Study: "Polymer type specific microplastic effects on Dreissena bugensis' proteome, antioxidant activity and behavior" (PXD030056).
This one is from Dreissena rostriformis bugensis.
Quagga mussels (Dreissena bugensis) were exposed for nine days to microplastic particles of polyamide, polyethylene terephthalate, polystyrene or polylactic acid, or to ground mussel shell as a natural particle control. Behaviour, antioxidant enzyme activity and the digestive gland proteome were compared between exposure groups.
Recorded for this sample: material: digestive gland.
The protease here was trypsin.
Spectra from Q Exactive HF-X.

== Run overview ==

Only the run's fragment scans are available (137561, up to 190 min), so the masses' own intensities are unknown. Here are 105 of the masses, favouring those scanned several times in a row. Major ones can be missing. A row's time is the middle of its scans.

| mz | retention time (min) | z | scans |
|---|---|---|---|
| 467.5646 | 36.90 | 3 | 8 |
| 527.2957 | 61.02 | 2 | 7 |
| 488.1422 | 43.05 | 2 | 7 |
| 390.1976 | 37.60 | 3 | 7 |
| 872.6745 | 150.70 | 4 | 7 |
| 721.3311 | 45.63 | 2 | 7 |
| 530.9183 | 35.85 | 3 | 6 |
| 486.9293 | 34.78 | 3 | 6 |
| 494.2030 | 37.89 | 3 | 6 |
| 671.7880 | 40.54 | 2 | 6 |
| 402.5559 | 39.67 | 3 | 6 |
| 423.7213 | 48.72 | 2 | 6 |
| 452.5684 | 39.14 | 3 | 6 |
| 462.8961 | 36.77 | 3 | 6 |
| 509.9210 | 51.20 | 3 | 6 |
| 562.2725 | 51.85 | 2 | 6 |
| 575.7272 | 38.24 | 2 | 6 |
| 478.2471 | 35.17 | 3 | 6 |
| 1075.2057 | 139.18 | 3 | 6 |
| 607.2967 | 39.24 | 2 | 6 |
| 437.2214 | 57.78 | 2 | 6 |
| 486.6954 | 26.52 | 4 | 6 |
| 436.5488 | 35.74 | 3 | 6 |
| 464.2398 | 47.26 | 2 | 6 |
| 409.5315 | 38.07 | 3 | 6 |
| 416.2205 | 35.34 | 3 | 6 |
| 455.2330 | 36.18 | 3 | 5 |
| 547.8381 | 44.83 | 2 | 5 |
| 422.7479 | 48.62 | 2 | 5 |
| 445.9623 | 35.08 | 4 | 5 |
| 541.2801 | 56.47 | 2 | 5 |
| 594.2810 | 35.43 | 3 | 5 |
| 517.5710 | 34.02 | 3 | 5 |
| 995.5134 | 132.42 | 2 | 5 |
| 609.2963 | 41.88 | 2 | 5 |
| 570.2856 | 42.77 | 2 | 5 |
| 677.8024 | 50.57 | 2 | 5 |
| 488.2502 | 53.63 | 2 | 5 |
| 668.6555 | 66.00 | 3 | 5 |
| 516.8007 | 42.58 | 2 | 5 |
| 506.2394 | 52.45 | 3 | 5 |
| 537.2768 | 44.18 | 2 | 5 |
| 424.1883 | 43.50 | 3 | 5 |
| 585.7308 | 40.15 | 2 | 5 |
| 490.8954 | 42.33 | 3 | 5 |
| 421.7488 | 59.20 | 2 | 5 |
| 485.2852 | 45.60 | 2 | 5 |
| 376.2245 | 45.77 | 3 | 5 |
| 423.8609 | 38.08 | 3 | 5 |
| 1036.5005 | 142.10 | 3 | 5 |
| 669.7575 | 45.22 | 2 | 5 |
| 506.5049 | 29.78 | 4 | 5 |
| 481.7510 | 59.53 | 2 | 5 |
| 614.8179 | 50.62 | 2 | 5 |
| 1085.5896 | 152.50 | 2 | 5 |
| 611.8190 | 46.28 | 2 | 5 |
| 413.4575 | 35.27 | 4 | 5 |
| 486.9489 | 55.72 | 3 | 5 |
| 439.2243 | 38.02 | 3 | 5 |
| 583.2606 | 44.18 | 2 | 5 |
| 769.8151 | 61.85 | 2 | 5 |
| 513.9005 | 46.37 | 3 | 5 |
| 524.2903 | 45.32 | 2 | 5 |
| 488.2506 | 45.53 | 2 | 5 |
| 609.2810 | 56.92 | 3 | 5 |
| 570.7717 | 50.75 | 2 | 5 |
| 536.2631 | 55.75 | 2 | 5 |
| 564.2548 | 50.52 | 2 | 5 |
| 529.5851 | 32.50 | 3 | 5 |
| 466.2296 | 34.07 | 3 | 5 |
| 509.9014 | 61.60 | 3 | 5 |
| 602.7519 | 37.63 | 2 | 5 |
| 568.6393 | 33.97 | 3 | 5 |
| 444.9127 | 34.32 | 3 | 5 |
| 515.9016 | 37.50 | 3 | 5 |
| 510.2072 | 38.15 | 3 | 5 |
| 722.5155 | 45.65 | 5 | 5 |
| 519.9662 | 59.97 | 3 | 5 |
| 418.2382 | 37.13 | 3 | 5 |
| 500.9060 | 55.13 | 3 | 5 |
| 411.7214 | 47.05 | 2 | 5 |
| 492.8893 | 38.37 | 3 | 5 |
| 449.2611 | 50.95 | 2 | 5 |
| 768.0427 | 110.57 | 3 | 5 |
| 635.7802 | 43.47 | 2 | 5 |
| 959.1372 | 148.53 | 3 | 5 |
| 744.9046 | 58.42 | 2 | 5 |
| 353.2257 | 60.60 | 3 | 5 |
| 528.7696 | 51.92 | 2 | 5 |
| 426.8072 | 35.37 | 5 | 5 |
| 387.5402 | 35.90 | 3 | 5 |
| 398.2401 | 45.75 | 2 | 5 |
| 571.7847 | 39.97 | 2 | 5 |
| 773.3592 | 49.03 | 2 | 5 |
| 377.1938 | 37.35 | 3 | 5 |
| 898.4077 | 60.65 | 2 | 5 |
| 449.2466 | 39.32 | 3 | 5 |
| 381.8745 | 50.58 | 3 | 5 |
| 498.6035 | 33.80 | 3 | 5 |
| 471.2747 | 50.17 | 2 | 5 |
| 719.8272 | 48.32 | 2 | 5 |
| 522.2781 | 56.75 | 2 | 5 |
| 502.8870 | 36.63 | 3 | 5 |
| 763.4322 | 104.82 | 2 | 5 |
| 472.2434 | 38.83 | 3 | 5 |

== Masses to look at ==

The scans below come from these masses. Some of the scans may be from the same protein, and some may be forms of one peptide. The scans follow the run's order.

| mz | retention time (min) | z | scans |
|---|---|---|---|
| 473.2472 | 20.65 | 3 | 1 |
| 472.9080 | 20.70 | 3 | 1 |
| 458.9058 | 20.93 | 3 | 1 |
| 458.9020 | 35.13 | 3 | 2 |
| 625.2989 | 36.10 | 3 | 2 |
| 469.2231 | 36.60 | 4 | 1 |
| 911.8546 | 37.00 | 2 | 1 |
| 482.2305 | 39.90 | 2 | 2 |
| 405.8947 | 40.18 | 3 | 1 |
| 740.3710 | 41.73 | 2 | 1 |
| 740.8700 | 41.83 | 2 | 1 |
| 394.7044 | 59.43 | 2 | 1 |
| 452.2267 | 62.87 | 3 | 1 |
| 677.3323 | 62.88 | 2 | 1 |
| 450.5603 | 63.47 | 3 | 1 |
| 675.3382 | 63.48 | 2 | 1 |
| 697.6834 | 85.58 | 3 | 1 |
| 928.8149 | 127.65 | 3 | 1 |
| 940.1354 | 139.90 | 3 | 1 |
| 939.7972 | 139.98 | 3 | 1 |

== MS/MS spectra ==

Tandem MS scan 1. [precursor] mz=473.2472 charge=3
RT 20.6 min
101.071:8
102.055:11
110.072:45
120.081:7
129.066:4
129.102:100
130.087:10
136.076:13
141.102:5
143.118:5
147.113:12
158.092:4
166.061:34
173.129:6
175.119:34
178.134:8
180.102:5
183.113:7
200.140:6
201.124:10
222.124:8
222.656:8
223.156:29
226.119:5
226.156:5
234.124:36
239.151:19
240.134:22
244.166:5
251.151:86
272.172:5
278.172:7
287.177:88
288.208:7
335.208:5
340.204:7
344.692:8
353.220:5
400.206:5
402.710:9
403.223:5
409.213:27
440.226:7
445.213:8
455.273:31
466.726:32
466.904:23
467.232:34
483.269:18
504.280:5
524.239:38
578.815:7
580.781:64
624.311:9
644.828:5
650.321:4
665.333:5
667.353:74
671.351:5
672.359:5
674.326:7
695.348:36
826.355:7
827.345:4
Fragment annotation: 101.071 (a1); 102.055 (imm E); 120.081 (b2-H2O++); 158.092 (y1-NH3); 175.119 (y1); 222.656 (y3++); 239.151 (b2-H2O); 240.134 (b2-NH3); 278.172 (y4-H2O++); 287.177 (y4++); 344.692 (y5++); 353.220 (b3-NH3); 400.206 (y6-H2O++); 409.213 (y6++); 466.726 (y7++); 466.904 (parent-H2O+++); 467.232 (parent-NH3+++); 524.239 (y8++); 580.781 (y9++); 644.828 (y10++); 671.351 (y5-NH3); 672.359 (y5-NH3 isotope); 826.355 (b7-H2O); 827.345 (b7-NH3)
Suggested sequence: QKLDDEDERIR as its M+1 isotope
Posterior probability: 90%
From: Trichohyalin-plectin-homology domain-containing protein (DPMN_057901, A0A9D4C109, Dreissena polymorpha)

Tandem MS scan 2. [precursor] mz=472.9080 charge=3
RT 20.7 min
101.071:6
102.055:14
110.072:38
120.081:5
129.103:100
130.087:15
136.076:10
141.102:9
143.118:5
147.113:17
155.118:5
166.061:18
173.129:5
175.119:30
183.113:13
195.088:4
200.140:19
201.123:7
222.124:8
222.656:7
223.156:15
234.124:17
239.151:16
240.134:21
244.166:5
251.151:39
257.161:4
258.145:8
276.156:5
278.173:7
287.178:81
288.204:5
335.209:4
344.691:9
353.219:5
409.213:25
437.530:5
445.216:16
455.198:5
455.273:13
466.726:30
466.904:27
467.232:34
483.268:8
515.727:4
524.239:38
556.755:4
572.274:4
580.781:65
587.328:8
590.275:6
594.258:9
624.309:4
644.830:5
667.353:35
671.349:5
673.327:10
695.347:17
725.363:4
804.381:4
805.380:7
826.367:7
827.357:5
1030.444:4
Fragment annotation: 101.071 (a1); 102.055 (imm E); 120.081 (b2-H2O++); 175.119 (y1); 222.656 (y3++); 239.151 (b2-H2O); 240.134 (b2-NH3); 257.161 (b2); 278.173 (y4-H2O++); 287.178 (y4++); 288.204 (y2); 344.691 (y5++); 353.219 (b3-NH3); 409.213 (y6++); 466.726 (y7++); 466.904 (parent-H2O+++); 467.232 (parent-NH3+++); 515.727 (y8-NH3++); 524.239 (y8++); 572.274 (y9-NH3++); 580.781 (y9++); 644.830 (y10++); 671.349 (y5-NH3); 826.367 (b7-H2O); 1030.444 (y8-NH3)
Suggested sequence: QKLDDEDERIR
Posterior probability: 99%
From: Trichohyalin-plectin-homology domain-containing protein (DPMN_057901, A0A9D4C109, Dreissena polymorpha)

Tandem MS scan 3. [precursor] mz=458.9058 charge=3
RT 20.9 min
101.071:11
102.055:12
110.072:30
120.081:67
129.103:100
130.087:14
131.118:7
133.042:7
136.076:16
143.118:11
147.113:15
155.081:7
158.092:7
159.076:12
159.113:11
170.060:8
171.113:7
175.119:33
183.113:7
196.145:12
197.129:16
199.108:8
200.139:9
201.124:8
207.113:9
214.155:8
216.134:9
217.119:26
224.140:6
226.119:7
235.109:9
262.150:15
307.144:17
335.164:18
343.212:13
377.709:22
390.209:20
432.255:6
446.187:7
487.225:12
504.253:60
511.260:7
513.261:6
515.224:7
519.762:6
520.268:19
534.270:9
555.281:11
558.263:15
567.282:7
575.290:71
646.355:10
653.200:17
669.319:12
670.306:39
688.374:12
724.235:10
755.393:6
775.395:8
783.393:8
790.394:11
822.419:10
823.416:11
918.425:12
Fragment annotation: 101.071 (a1); 158.092 (y1-NH3); 175.119 (y1); 214.155 (a2); 224.140 (b2-H2O); 262.150 (y2); 335.164 (b6-H2O++); 390.209 (y3); 446.187 (int SKDD); 487.225 (y4-NH3); 504.253 (y4); 555.281 (b5-NH3); 558.263 (y5-NH3); 567.282 (y10++); 575.290 (y5); 669.319 (b6-H2O); 670.306 (b6-NH3); 688.374 (y6); 783.393 (b7-NH3); 918.425 (y8)
Suggested sequence: QLSKDDIANQSR
Posterior probability: 99%
From: Bcl-2 Bcl-2 homology region 1-3 domain-containing protein (DPMN_011455, A0A9D4N3Z9, Dreissena polymorpha)

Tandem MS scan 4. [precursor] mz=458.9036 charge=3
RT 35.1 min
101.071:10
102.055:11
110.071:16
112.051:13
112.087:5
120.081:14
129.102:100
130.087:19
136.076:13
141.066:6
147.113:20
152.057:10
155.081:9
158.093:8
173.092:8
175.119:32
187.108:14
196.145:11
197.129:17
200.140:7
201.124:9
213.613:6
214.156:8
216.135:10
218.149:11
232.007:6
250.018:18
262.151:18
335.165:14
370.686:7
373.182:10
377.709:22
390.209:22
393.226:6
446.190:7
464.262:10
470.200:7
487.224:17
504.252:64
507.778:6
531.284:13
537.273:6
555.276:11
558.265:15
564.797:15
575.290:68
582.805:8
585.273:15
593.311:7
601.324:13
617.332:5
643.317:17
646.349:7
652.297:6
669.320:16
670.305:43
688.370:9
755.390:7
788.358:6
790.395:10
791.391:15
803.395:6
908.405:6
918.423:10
The same precursor as scan 3, but 14 min later. Recurring here: scan 3's y1, y2, y3, y4, y5, y6 and y8.
Fragment annotation: 101.071 (a1); 112.087 (imm R-NH3); 158.093 (y1-NH3); 175.119 (y1); 214.156 (a2); 262.151 (y2); 335.165 (b6-H2O++); 373.182 (y3-NH3); 390.209 (y3); 446.190 (int SKDD); 487.224 (y4-NH3); 504.252 (y4); 555.276 (b5-NH3); 558.265 (y5-NH3); 575.290 (y5); 669.320 (b6-H2O); 670.305 (b6-NH3); 688.370 (y6); 803.395 (y7); 918.423 (y8)
Suggested sequence: QLSKDDIANQSR
Posterior probability: 99%
From: Bcl-2 Bcl-2 homology region 1-3 domain-containing protein (DPMN_011455, A0A9D4N3Z9, Dreissena polymorpha)

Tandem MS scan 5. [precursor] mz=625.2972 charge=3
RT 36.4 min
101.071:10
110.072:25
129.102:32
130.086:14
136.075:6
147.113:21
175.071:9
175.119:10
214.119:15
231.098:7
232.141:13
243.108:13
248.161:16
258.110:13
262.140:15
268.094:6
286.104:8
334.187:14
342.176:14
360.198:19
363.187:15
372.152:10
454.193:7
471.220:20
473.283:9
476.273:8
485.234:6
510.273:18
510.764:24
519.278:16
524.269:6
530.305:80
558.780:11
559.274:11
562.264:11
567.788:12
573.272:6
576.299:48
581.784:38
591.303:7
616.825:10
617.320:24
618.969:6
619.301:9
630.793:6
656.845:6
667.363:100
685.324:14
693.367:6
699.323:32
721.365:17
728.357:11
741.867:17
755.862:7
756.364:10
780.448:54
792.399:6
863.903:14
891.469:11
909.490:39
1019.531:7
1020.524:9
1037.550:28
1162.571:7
Fragment annotation: 101.071 (imm Q); 110.072 (imm H); 129.102 (y1-H2O); 130.086 (y1-NH3); 147.113 (y1); 175.071 (a2); 248.161 (y2); 286.104 (b3-H2O); 476.273 (y4); 591.303 (y5); 619.301 (parent-H2O+++); 656.845 (y11++); 721.365 (y12++); 728.357 (y6)
Suggested sequence: DSTEETKQNIHDVETK
Posterior probability: 90%
From: Trichohyalin-plectin-homology domain-containing protein (DPMN_057901, A0A9D4C109, Dreissena polymorpha)

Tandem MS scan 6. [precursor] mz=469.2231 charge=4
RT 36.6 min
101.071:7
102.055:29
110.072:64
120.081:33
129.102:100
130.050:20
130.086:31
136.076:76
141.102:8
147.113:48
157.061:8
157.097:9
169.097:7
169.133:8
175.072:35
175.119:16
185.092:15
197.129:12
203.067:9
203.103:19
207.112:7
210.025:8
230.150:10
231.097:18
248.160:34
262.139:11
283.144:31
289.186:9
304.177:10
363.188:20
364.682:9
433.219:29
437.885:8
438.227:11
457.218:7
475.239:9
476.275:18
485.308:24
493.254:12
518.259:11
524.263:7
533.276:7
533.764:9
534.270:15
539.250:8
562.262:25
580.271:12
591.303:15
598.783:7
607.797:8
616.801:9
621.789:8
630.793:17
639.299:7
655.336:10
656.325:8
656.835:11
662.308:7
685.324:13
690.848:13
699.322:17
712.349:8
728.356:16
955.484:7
The same neutral mass as scan 5, at another charge and at about the same time. Recurring here: that scan's y1, y2, y4, y5, y6 and y11++.
Fragment annotation: 101.071 (imm Q); 102.055 (imm E); 110.072 (imm H); 129.102 (y1-H2O); 130.086 (y1-NH3); 147.113 (y1); 175.072 (a2); 203.067 (b2); 230.150 (y2-H2O); 248.160 (y2); 364.682 (y6++); 438.227 (y11+++); 476.275 (y4); 493.254 (int QNIH); 524.263 (y13+++); 533.276 (y9-H2O++); 533.764 (y9-NH3++); 591.303 (y5); 656.835 (y11++); 712.349 (y12-H2O++); 728.356 (y6); 955.484 (y8)
Suggested sequence: DSTEETKQNIHDVETK
Posterior probability: 99%
From: Trichohyalin-plectin-homology domain-containing protein (DPMN_057901, A0A9D4C109, Dreissena polymorpha)

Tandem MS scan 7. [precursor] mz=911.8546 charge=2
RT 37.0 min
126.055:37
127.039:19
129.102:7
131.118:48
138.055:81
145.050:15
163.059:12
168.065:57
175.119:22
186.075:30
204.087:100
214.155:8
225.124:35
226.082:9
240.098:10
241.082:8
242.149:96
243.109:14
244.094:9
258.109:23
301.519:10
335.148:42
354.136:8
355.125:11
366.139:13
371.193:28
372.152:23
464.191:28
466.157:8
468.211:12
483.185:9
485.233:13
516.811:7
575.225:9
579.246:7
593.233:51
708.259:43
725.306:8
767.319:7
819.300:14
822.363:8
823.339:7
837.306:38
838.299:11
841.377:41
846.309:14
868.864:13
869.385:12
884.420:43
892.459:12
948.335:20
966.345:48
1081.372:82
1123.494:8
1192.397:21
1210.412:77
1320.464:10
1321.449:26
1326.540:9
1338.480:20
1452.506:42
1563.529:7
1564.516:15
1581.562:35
Fragment annotation: 175.119 (y1); 214.155 (a2); 225.124 (b2-NH3); 226.082 (int EN-H2O); 240.098 (int QE-H2O); 242.149 (b2); 243.109 (int NQ); 244.094 (int EN); 258.109 (int QE); 335.148 (y2); 371.193 (b3); 372.152 (int QEN); 464.191 (y3); 468.211 (b4-NH3); 485.233 (b4); 575.225 (y4-H2O); 593.233 (y4); 708.259 (y5); 725.306 (b6-NH3); 819.300 (y6-H2O); 837.306 (y6); 846.309 (y13-H2O++); 948.335 (y7-H2O); 966.345 (y7); 1081.372 (y8); 1192.397 (y9-H2O); 1210.412 (y9); 1320.464 (y10-H2O); 1321.449 (y10-NH3); 1338.480 (y10); 1452.506 (y11); 1564.516 (y12-NH3); 1581.562 (y12)
Suggested sequence: LQENQEDEEDEEC[Carbamidomethyl]R
Posterior probability: 99%
From: Trichohyalin-plectin-homology domain-containing protein (DPMN_057901, A0A9D4C109, Dreissena polymorpha)

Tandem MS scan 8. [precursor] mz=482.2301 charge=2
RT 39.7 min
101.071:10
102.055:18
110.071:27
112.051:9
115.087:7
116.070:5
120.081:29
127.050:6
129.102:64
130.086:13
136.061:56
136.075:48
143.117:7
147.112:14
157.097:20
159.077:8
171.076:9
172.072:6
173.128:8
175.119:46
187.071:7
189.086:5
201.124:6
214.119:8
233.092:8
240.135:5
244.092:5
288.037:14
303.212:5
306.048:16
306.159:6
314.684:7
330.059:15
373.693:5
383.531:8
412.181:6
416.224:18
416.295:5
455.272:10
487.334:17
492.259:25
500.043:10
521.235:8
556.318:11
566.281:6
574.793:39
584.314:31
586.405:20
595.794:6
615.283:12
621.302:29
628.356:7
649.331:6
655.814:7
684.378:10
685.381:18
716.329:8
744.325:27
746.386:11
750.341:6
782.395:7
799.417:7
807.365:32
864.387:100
Fragment annotation: 102.055 (imm E); 129.102 (a2); 157.097 (b2); 175.119 (y1); 214.119 (b3); 244.092 (int GGE); 306.159 (y2); 492.259 (y4); 621.302 (y5); 750.341 (y6); 807.365 (y7); 864.387 (y8)
Suggested sequence: VGGEESVMR
Posterior probability: 99%
From: Uncharacterized protein (DPMN_011201, A0A9D4N3K9, Dreissena polymorpha)

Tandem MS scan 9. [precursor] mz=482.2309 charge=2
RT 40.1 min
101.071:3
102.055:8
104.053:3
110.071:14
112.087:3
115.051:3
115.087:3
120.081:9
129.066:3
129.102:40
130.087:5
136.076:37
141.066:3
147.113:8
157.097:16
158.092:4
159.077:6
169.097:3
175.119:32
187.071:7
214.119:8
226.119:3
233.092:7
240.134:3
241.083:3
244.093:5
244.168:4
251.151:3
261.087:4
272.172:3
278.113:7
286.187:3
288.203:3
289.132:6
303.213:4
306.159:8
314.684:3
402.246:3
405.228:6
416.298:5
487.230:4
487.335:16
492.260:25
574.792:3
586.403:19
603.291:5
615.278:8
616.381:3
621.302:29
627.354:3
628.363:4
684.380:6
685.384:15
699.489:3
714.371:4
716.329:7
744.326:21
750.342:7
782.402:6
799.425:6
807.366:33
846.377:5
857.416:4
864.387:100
Same precursor as scan 8 and at about the same time. Shared peaks include scan 8's b3, y1, y2, y4, y5, y6, y7 and y8.
Fragment annotation: 102.055 (imm E); 104.053 (imm M); 112.087 (imm R-NH3); 115.051 (int GG); 129.102 (a2); 157.097 (b2); 158.092 (y1-NH3); 159.077 (int GE-CO); 175.119 (y1); 187.071 (int GE); 214.119 (b3); 244.093 (int GGE); 289.132 (y2-NH3); 306.159 (y2); 405.228 (y3); 492.260 (y4); 603.291 (y5-H2O); 621.302 (y5); 750.342 (y6); 807.366 (y7); 846.377 (y8-H2O); 864.387 (y8)
Suggested sequence: VGGEESVMR
Posterior probability: 99%
From: Uncharacterized protein (DPMN_011201, A0A9D4N3K9, Dreissena polymorpha)

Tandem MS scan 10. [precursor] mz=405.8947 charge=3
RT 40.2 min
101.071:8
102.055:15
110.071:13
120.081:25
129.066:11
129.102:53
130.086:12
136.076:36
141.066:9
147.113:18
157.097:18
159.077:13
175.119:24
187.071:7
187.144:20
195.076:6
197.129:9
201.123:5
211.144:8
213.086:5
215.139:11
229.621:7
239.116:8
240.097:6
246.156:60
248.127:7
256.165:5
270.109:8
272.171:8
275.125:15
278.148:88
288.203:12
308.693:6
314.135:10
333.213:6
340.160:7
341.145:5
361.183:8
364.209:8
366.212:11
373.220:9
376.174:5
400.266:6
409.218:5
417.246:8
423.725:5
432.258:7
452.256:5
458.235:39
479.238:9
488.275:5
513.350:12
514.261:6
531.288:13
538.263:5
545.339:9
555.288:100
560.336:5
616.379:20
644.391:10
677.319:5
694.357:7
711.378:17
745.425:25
Fragment annotation: 101.071 (a1); 102.055 (imm E); 129.102 (y1-H2O); 130.086 (y1-NH3); 147.113 (y1); 239.116 (b2-H2O); 240.097 (b2-NH3); 308.693 (y5++); 340.160 (b3-H2O); 341.145 (b3-NH3); 364.209 (y6-H2O++); 373.220 (y6++); 432.258 (y3); 545.339 (y4); 616.379 (y5); 745.425 (y6)
Suggested sequence: QQTLEAIREK
Posterior probability: 99%
From: Trichohyalin-plectin-homology domain-containing protein (DPMN_057901, A0A9D4C109, Dreissena polymorpha)

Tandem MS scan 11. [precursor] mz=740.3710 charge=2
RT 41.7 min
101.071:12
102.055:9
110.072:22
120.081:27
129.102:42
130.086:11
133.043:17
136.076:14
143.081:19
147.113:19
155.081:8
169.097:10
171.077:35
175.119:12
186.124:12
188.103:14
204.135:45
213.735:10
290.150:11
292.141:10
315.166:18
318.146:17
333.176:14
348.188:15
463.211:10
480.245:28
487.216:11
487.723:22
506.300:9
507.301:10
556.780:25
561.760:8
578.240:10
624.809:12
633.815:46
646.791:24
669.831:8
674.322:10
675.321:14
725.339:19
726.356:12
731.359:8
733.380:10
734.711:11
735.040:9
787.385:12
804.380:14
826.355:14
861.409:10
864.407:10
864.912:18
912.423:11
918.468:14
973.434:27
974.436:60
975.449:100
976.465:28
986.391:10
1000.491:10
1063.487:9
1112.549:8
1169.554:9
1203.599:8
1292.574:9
Fragment annotation: 102.055 (imm E); 110.072 (imm H); 120.081 (imm F); 129.102 (y1-H2O); 130.086 (y1-NH3); 143.081 (b2); 147.113 (y1); 186.124 (a3); 204.135 (y2); 292.141 (int PGH); 315.166 (y3-H2O); 333.176 (y3); 463.211 (y4-NH3); 480.245 (y4); 556.780 (y12++); 624.809 (y14-H2O++); 633.815 (y14++); 731.359 (parent-H2O++); 733.380 (y7); 787.385 (y8-NH3); 804.380 (b11); 918.468 (y10); 1000.491 (b13); 1112.549 (y12); 1169.554 (y13)
Suggested sequence: AAAPGHGGGAGPVFEGK
Posterior probability: 99%
From: Trichohyalin-plectin-homology domain-containing protein (DPMN_057901, A0A9D4C109, Dreissena polymorpha)

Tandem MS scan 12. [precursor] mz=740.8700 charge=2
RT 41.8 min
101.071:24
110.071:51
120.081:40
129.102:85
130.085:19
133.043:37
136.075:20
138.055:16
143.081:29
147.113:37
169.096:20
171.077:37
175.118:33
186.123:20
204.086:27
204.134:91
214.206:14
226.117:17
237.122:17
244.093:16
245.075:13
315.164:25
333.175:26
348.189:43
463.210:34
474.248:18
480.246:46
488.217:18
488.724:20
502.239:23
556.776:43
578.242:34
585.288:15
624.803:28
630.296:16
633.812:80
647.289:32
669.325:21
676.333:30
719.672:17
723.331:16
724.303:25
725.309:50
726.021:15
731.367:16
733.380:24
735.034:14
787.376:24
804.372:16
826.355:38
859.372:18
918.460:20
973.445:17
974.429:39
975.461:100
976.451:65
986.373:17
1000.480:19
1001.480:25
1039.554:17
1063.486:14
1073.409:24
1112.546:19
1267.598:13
Fragment annotation: 110.071 (imm H); 120.081 (imm F); 129.102 (y1-H2O); 130.085 (y1-NH3); 143.081 (b2); 147.113 (y1); 186.123 (a3); 204.134 (y2); 226.117 (int APG); 315.164 (y3-H2O); 333.175 (y3); 463.210 (y4-NH3); 480.246 (y4); 556.776 (y12++); 585.288 (y13++); 624.803 (y14-H2O++); 633.812 (y14++); 669.325 (y15++); 731.367 (parent-H2O++); 733.380 (y7); 804.372 (b11); 918.460 (y10); 1000.480 (b13); 1001.480 (b13 isotope); 1112.546 (y12)
Suggested sequence: AAAPGHGGGAGPVFEGK as its M+1 isotope
Posterior probability: 99%
From: Trichohyalin-plectin-homology domain-containing protein (DPMN_057901, A0A9D4C109, Dreissena polymorpha)

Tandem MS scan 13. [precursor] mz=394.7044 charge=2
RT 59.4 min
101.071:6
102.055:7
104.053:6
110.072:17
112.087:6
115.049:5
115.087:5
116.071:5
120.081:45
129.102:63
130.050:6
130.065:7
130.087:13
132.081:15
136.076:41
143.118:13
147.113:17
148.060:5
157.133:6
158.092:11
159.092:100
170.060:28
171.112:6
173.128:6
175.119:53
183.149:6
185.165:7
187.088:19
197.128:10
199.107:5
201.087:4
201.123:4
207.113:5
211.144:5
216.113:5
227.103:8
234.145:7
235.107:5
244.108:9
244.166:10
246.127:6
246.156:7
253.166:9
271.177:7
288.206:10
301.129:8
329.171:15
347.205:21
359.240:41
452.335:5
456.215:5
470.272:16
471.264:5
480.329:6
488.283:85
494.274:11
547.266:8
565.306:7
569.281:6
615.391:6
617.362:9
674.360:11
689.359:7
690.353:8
Fragment annotation: 102.055 (imm E); 112.087 (imm R-NH3); 115.049 (b2); 158.092 (y1-NH3); 159.092 (imm W); 175.119 (y1); 271.177 (y2-NH3); 288.206 (y2); 301.129 (b3); 329.171 (y5-NH3++); 359.240 (y3); 470.272 (y4-H2O); 488.283 (y4); 674.360 (y5)
Suggested sequence: GGWEAIR
Posterior probability: 80%
Next best: something else - 20%
From: Bcl-2 Bcl-2 homology region 1-3 domain-containing protein (DPMN_011455, A0A9D4N3Z9, Dreissena polymorpha), if the peptide is right

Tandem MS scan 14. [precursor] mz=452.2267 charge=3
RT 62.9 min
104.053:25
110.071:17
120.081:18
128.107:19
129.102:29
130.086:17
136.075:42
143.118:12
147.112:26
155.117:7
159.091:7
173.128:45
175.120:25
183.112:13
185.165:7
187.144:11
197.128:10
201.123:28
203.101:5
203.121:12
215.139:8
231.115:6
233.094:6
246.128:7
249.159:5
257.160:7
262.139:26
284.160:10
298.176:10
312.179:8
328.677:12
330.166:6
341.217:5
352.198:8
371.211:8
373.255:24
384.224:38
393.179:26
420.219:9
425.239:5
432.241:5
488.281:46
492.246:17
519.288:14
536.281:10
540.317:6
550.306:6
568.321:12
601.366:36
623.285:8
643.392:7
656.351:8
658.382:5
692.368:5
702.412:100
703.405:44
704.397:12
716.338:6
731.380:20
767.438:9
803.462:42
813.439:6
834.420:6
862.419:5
Fragment annotation: 104.053 (imm M); 129.102 (y1-H2O); 130.086 (y1-NH3); 136.075 (imm Y); 147.112 (y1); 262.139 (y2); 393.179 (y3); 492.246 (y4); 550.306 (b6-H2O); 568.321 (b6); 623.285 (y5); 731.380 (b7); 834.420 (a8); 862.419 (b8)
Suggested sequence: GGIRPSYMVMDK as its M+1 isotope
Posterior probability: 99%
From: Trichohyalin-plectin-homology domain-containing protein (DPMN_057901, A0A9D4C109, Dreissena polymorpha)

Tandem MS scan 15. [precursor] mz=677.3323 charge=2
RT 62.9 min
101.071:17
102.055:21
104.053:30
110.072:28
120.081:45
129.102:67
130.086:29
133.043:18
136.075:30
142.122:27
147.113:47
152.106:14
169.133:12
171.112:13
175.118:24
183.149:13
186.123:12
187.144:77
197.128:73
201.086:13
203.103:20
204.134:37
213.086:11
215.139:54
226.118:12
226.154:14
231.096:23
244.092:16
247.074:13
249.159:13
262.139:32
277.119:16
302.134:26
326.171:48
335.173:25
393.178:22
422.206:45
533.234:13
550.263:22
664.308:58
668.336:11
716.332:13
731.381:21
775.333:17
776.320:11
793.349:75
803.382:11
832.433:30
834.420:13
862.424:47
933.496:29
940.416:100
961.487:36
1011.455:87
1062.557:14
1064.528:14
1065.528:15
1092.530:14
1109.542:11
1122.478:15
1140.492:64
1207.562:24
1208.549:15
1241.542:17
Fragment annotation: 104.053 (imm M); 129.102 (y1-H2O); 130.086 (y1-NH3); 136.075 (imm Y); 147.113 (y1); 262.139 (y2); 393.178 (y3); 668.336 (parent-H2O++); 731.381 (b7); 862.424 (b8); 933.496 (a9); 961.487 (b9); 1064.528 (a10); 1065.528 (a10 isotope); 1092.530 (b10); 1207.562 (b11)
Suggested sequence: GGIRPSYMVMDK
Posterior probability: 90%
From: Trichohyalin-plectin-homology domain-containing protein (DPMN_057901, A0A9D4C109, Dreissena polymorpha)

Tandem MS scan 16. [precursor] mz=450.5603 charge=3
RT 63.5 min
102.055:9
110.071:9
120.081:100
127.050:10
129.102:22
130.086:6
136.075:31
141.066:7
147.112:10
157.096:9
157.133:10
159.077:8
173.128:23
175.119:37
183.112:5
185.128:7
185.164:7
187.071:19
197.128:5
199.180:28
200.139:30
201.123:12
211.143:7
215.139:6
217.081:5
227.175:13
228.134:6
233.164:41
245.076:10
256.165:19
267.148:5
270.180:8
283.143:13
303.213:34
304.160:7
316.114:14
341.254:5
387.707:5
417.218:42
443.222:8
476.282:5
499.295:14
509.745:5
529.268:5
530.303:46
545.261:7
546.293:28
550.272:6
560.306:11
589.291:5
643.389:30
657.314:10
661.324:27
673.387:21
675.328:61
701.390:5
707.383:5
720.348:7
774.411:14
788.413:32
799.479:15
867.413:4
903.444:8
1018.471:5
Fragment annotation: 102.055 (imm E); 120.081 (imm F); 175.119 (y1); 233.164 (a2); 303.213 (y2); 316.114 (int ADE); 387.707 (y6++); 443.222 (y7-H2O++); 509.745 (y8++); 529.268 (y4-NH3); 545.261 (y9++); 546.293 (y4); 661.324 (y5); 774.411 (y6); 903.444 (y7); 1018.471 (y8)
Suggested sequence: FIADELDQDKR
Posterior probability: 99%
From: Bcl-2 Bcl-2 homology region 1-3 domain-containing protein (DPMN_011455, A0A9D4N3Z9, Dreissena polymorpha)

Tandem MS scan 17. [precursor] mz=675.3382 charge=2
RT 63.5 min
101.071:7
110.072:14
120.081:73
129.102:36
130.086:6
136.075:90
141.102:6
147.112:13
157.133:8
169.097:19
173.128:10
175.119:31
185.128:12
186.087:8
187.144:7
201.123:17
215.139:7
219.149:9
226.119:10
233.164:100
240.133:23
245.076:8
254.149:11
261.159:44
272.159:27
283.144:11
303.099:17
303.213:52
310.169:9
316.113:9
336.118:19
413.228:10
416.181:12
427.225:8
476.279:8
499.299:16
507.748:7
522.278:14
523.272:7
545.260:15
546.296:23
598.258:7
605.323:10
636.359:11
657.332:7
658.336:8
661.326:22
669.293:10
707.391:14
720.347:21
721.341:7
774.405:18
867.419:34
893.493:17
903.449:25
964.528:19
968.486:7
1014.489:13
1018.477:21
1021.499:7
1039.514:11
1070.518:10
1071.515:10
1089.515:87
Same neutral mass as scan 16, at another charge and at about the same time. The peaks in common include scan 16's y1, y2, y4, y5, y6, y7, y8 and y9++.
Fragment annotation: 101.071 (imm Q); 120.081 (imm F); 157.133 (int IA-CO); 175.119 (y1); 185.128 (int IA); 233.164 (a2); 245.076 (int DE); 261.159 (b2); 303.213 (y2); 316.113 (int ADE); 545.260 (y9++); 546.296 (y4); 661.326 (y5); 774.405 (y6); 903.449 (y7); 1018.477 (y8); 1089.515 (y9)
Suggested sequence: FIADELDQDKR
Posterior probability: 99%
From: Bcl-2 Bcl-2 homology region 1-3 domain-containing protein (DPMN_011455, A0A9D4N3Z9, Dreissena polymorpha)

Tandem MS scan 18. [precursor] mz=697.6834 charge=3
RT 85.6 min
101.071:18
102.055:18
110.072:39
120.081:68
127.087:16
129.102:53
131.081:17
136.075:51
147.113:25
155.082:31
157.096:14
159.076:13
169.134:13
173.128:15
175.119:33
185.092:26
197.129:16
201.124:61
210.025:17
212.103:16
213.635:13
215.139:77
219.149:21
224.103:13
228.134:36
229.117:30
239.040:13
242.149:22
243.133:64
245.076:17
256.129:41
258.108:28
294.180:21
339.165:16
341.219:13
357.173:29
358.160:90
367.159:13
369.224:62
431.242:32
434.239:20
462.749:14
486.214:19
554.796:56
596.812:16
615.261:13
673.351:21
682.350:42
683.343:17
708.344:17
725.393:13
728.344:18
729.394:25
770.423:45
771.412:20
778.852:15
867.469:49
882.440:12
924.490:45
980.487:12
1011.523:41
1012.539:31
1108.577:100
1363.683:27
Fragment annotation: 101.071 (imm Q); 102.055 (imm E); 110.072 (imm H); 120.081 (imm F); 127.087 (int PG-CO); 129.102 (y1-H2O); 131.081 (int GT-CO); 147.113 (y1); 155.082 (int PG); 157.096 (int PS-CO); 159.076 (int GT); 185.092 (int PS); 201.124 (int DL-CO); 215.139 (a2); 229.117 (int DL); 242.149 (int LQ); 243.133 (b2); 245.076 (int ED); 256.129 (int PGT); 258.108 (int QE); 294.180 (y2); 339.165 (int PSGP); 357.173 (int DLQ); 358.160 (b3); 431.242 (y3); 434.239 (y7++); 462.749 (y8++); 486.214 (int EDLQ); 554.796 (y10++); 673.351 (y13-H2O++); 682.350 (y13++); 728.344 (b6); 770.423 (y6); 867.469 (y7); 924.490 (y8); 1011.523 (y9); 1108.577 (y10)
Suggested sequence: LEDLQEPGTPSGPPLEHFK
Posterior probability: 99%
From: Bcl-2 Bcl-2 homology region 1-3 domain-containing protein (DPMN_011455, A0A9D4N3Z9, Dreissena polymorpha)

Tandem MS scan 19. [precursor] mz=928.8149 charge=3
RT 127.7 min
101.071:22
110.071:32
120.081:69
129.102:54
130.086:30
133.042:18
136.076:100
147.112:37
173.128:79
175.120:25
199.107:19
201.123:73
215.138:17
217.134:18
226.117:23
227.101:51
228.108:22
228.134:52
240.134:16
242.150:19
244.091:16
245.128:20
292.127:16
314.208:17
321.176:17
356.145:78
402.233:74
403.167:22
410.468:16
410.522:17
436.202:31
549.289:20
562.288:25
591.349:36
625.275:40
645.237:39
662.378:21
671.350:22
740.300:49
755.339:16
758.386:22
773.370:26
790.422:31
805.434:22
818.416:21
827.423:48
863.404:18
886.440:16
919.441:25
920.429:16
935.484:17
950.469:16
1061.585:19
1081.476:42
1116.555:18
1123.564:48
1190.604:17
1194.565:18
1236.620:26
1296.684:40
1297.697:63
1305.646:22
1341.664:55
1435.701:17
Fragment annotation: 101.071 (imm Q); 110.071 (imm H); 129.102 (y1-H2O); 130.086 (y1-NH3); 147.112 (y1); 321.176 (y3); 436.202 (y4); 549.289 (y5); 562.288 (b11++); 662.378 (y6); 790.422 (y7); 1061.585 (y10); 1123.564 (b11); 1190.604 (y11); 1305.646 (y12)
Suggested sequence: ILHTLSASEGNILEDESAIQILDSSK as its M+1 isotope
Posterior probability: 90%
From: Dynein heavy chain (DPMN_121400, A0A9D4GQ10, Dreissena polymorpha)

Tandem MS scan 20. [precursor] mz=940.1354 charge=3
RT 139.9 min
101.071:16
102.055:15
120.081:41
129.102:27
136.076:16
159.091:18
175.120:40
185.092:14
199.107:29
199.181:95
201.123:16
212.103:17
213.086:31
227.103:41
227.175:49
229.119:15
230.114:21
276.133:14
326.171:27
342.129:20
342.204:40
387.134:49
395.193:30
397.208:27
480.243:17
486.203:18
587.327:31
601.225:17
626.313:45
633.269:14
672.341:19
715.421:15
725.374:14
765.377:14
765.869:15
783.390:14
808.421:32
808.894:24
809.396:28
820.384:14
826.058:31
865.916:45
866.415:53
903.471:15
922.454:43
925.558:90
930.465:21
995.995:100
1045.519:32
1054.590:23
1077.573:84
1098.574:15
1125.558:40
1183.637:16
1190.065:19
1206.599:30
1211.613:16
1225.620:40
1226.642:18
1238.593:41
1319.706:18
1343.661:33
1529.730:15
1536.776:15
Fragment annotation: 101.071 (imm Q); 102.055 (imm E); 120.081 (imm F); 159.091 (imm W); 175.120 (y1); 185.092 (int DP-CO); 199.107 (int PE-CO); 199.181 (a2); 201.123 (int LD-CO); 213.086 (int DP); 227.103 (int PE); 227.175 (b2); 229.119 (int LD); 326.171 (int LDP); 342.129 (int DPE); 342.204 (b3); 387.134 (int PEC[Carbamidomethyl]); 486.203 (int PEC[Carbamidomethyl]V); 587.327 (y5); 633.269 (int PEC[Carbamidomethyl]VF); 672.341 (y11++); 715.421 (y6); 765.377 (y12++); 808.894 (y13++); 809.396 (b7-H2O); 826.058 (y20+++); 865.916 (y14++); 866.415 (y14++ isotope); 922.454 (y15++); 925.558 (y8); 995.995 (y16++); 1045.519 (y17++); 1054.590 (y9); 1125.558 (y18++); 1183.637 (y10); 1190.065 (y19++); 1238.593 (y20++); 1343.661 (y11); 1529.730 (y12)
Suggested sequence: LLDPEC[Carbamidomethyl]VFLNSWC[Carbamidomethyl]EEPLKNQAVR as its M+1 isotope
Posterior probability: 90%
From: Uncharacterized protein (DPMN_011201, A0A9D4N3K9, Dreissena polymorpha)

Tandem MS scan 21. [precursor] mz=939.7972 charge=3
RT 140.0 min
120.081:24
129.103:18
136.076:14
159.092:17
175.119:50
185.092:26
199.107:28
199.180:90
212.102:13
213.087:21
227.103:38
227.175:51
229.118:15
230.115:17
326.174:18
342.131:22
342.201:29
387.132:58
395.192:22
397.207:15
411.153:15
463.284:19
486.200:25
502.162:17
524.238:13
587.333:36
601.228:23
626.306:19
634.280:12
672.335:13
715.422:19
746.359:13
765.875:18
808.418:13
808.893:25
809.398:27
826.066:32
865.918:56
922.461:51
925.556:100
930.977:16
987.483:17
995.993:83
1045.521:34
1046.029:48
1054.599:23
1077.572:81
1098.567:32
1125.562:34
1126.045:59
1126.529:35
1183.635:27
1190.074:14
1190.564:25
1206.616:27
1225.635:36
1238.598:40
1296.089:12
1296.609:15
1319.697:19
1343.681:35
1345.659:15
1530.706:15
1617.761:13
Fragment annotation: 120.081 (imm F); 159.092 (imm W); 175.119 (y1); 185.092 (int DP-CO); 199.107 (int PE-CO); 199.180 (a2); 213.087 (int DP); 227.103 (int PE); 227.175 (b2); 229.118 (int LD); 326.174 (int LDP); 342.131 (int DPE); 342.201 (b3); 387.132 (int PEC[Carbamidomethyl]); 463.284 (y8++); 486.200 (int PEC[Carbamidomethyl]V); 502.162 (int DPEC[Carbamidomethyl]); 587.333 (y5); 672.335 (y11++); 715.422 (y6); 746.359 (int PEC[Carbamidomethyl]VFL); 808.893 (y13++); 809.398 (b7-H2O); 826.066 (y20+++); 865.918 (y14++); 922.461 (y15++); 925.556 (y8); 987.483 (y16-NH3++); 995.993 (y16++); 1045.521 (y17++); 1046.029 (y17++ isotope); 1054.599 (y9); 1125.562 (y18++); 1183.635 (y10); 1190.074 (y19++); 1238.598 (y20++); 1296.089 (y21++); 1343.681 (y11)
Suggested sequence: LLDPEC[Carbamidomethyl]VFLNSWC[Carbamidomethyl]EEPLKNQAVR
Posterior probability: 99%
From: Uncharacterized protein (DPMN_011201, A0A9D4N3K9, Dreissena polymorpha)

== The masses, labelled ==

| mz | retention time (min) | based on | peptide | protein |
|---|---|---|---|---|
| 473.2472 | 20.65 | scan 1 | QKLDDEDERIR as its M+1 isotope | Trichohyalin-plectin-homology domain-containing protein (A0A9D4C109) |
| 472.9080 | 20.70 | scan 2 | QKLDDEDERIR | Trichohyalin-plectin-homology domain-containing protein (A0A9D4C109) |
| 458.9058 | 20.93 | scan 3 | QLSKDDIANQSR | Bcl-2 Bcl-2 homology region 1-3 domain-containing protein (A0A9D4N3Z9) |
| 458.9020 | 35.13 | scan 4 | QLSKDDIANQSR | Bcl-2 Bcl-2 homology region 1-3 domain-containing protein (A0A9D4N3Z9) |
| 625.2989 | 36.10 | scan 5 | DSTEETKQNIHDVETK | Trichohyalin-plectin-homology domain-containing protein (A0A9D4C109) |
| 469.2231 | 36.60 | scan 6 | DSTEETKQNIHDVETK | Trichohyalin-plectin-homology domain-containing protein (A0A9D4C109) |
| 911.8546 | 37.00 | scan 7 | LQENQEDEEDEEC[Carbamidomethyl]R | Trichohyalin-plectin-homology domain-containing protein (A0A9D4C109) |
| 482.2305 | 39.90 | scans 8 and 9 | VGGEESVMR | Uncharacterized protein (A0A9D4N3K9) |
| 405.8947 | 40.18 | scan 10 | QQTLEAIREK | Trichohyalin-plectin-homology domain-containing protein (A0A9D4C109) |
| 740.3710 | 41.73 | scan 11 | AAAPGHGGGAGPVFEGK | Trichohyalin-plectin-homology domain-containing protein (A0A9D4C109) |
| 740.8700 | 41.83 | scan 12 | AAAPGHGGGAGPVFEGK as its M+1 isotope | Trichohyalin-plectin-homology domain-containing protein (A0A9D4C109) |
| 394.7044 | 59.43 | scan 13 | GGWEAIR (uncertain) | Bcl-2 Bcl-2 homology region 1-3 domain-containing protein (A0A9D4N3Z9), if the peptide is right |
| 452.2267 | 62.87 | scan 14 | GGIRPSYMVMDK as its M+1 isotope | Trichohyalin-plectin-homology domain-containing protein (A0A9D4C109) |
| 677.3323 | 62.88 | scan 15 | GGIRPSYMVMDK | Trichohyalin-plectin-homology domain-containing protein (A0A9D4C109) |
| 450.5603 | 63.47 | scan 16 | FIADELDQDKR | Bcl-2 Bcl-2 homology region 1-3 domain-containing protein (A0A9D4N3Z9) |
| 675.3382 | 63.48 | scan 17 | FIADELDQDKR | Bcl-2 Bcl-2 homology region 1-3 domain-containing protein (A0A9D4N3Z9) |
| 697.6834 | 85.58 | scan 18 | LEDLQEPGTPSGPPLEHFK | Bcl-2 Bcl-2 homology region 1-3 domain-containing protein (A0A9D4N3Z9) |
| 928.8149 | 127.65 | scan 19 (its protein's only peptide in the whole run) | ILHTLSASEGNILEDESAIQILDSSK as its M+1 isotope | Dynein heavy chain (A0A9D4GQ10) (rests on one peptide) |
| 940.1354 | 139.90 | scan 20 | LLDPEC[Carbamidomethyl]VFLNSWC[Carbamidomethyl]EEPLKNQAVR as its M+1 isotope | Uncharacterized protein (A0A9D4N3K9) |
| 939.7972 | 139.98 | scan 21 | LLDPEC[Carbamidomethyl]VFLNSWC[Carbamidomethyl]EEPLKNQAVR | Uncharacterized protein (A0A9D4N3K9) |

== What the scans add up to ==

- Scans 1, 2, 5, 6, 7, 10, 11, 12, 14 and 15: 6 peptides of Trichohyalin-plectin-homology domain-containing protein (DPMN_057901, A0A9D4C109, Dreissena polymorpha). These scans cover residues 274-287, 312-321, 328-338, 484-512 and 523-538 of its 545 residues.
- Scans 3, 4, 16, 17 and 18: 3 peptides of Bcl-2 Bcl-2 homology region 1-3 domain-containing protein (DPMN_011455, A0A9D4N3Z9, Dreissena polymorpha). These scans cover residues 16-27, 49-67 and 75-85 of its 200 residues. Scan 13 may belong here too.
- Scans 8, 9, 20 and 21: 2 peptides of Uncharacterized protein (DPMN_011201, A0A9D4N3K9, Dreissena polymorpha). These scans cover residues 13-35 and 85-93 of its 131 residues.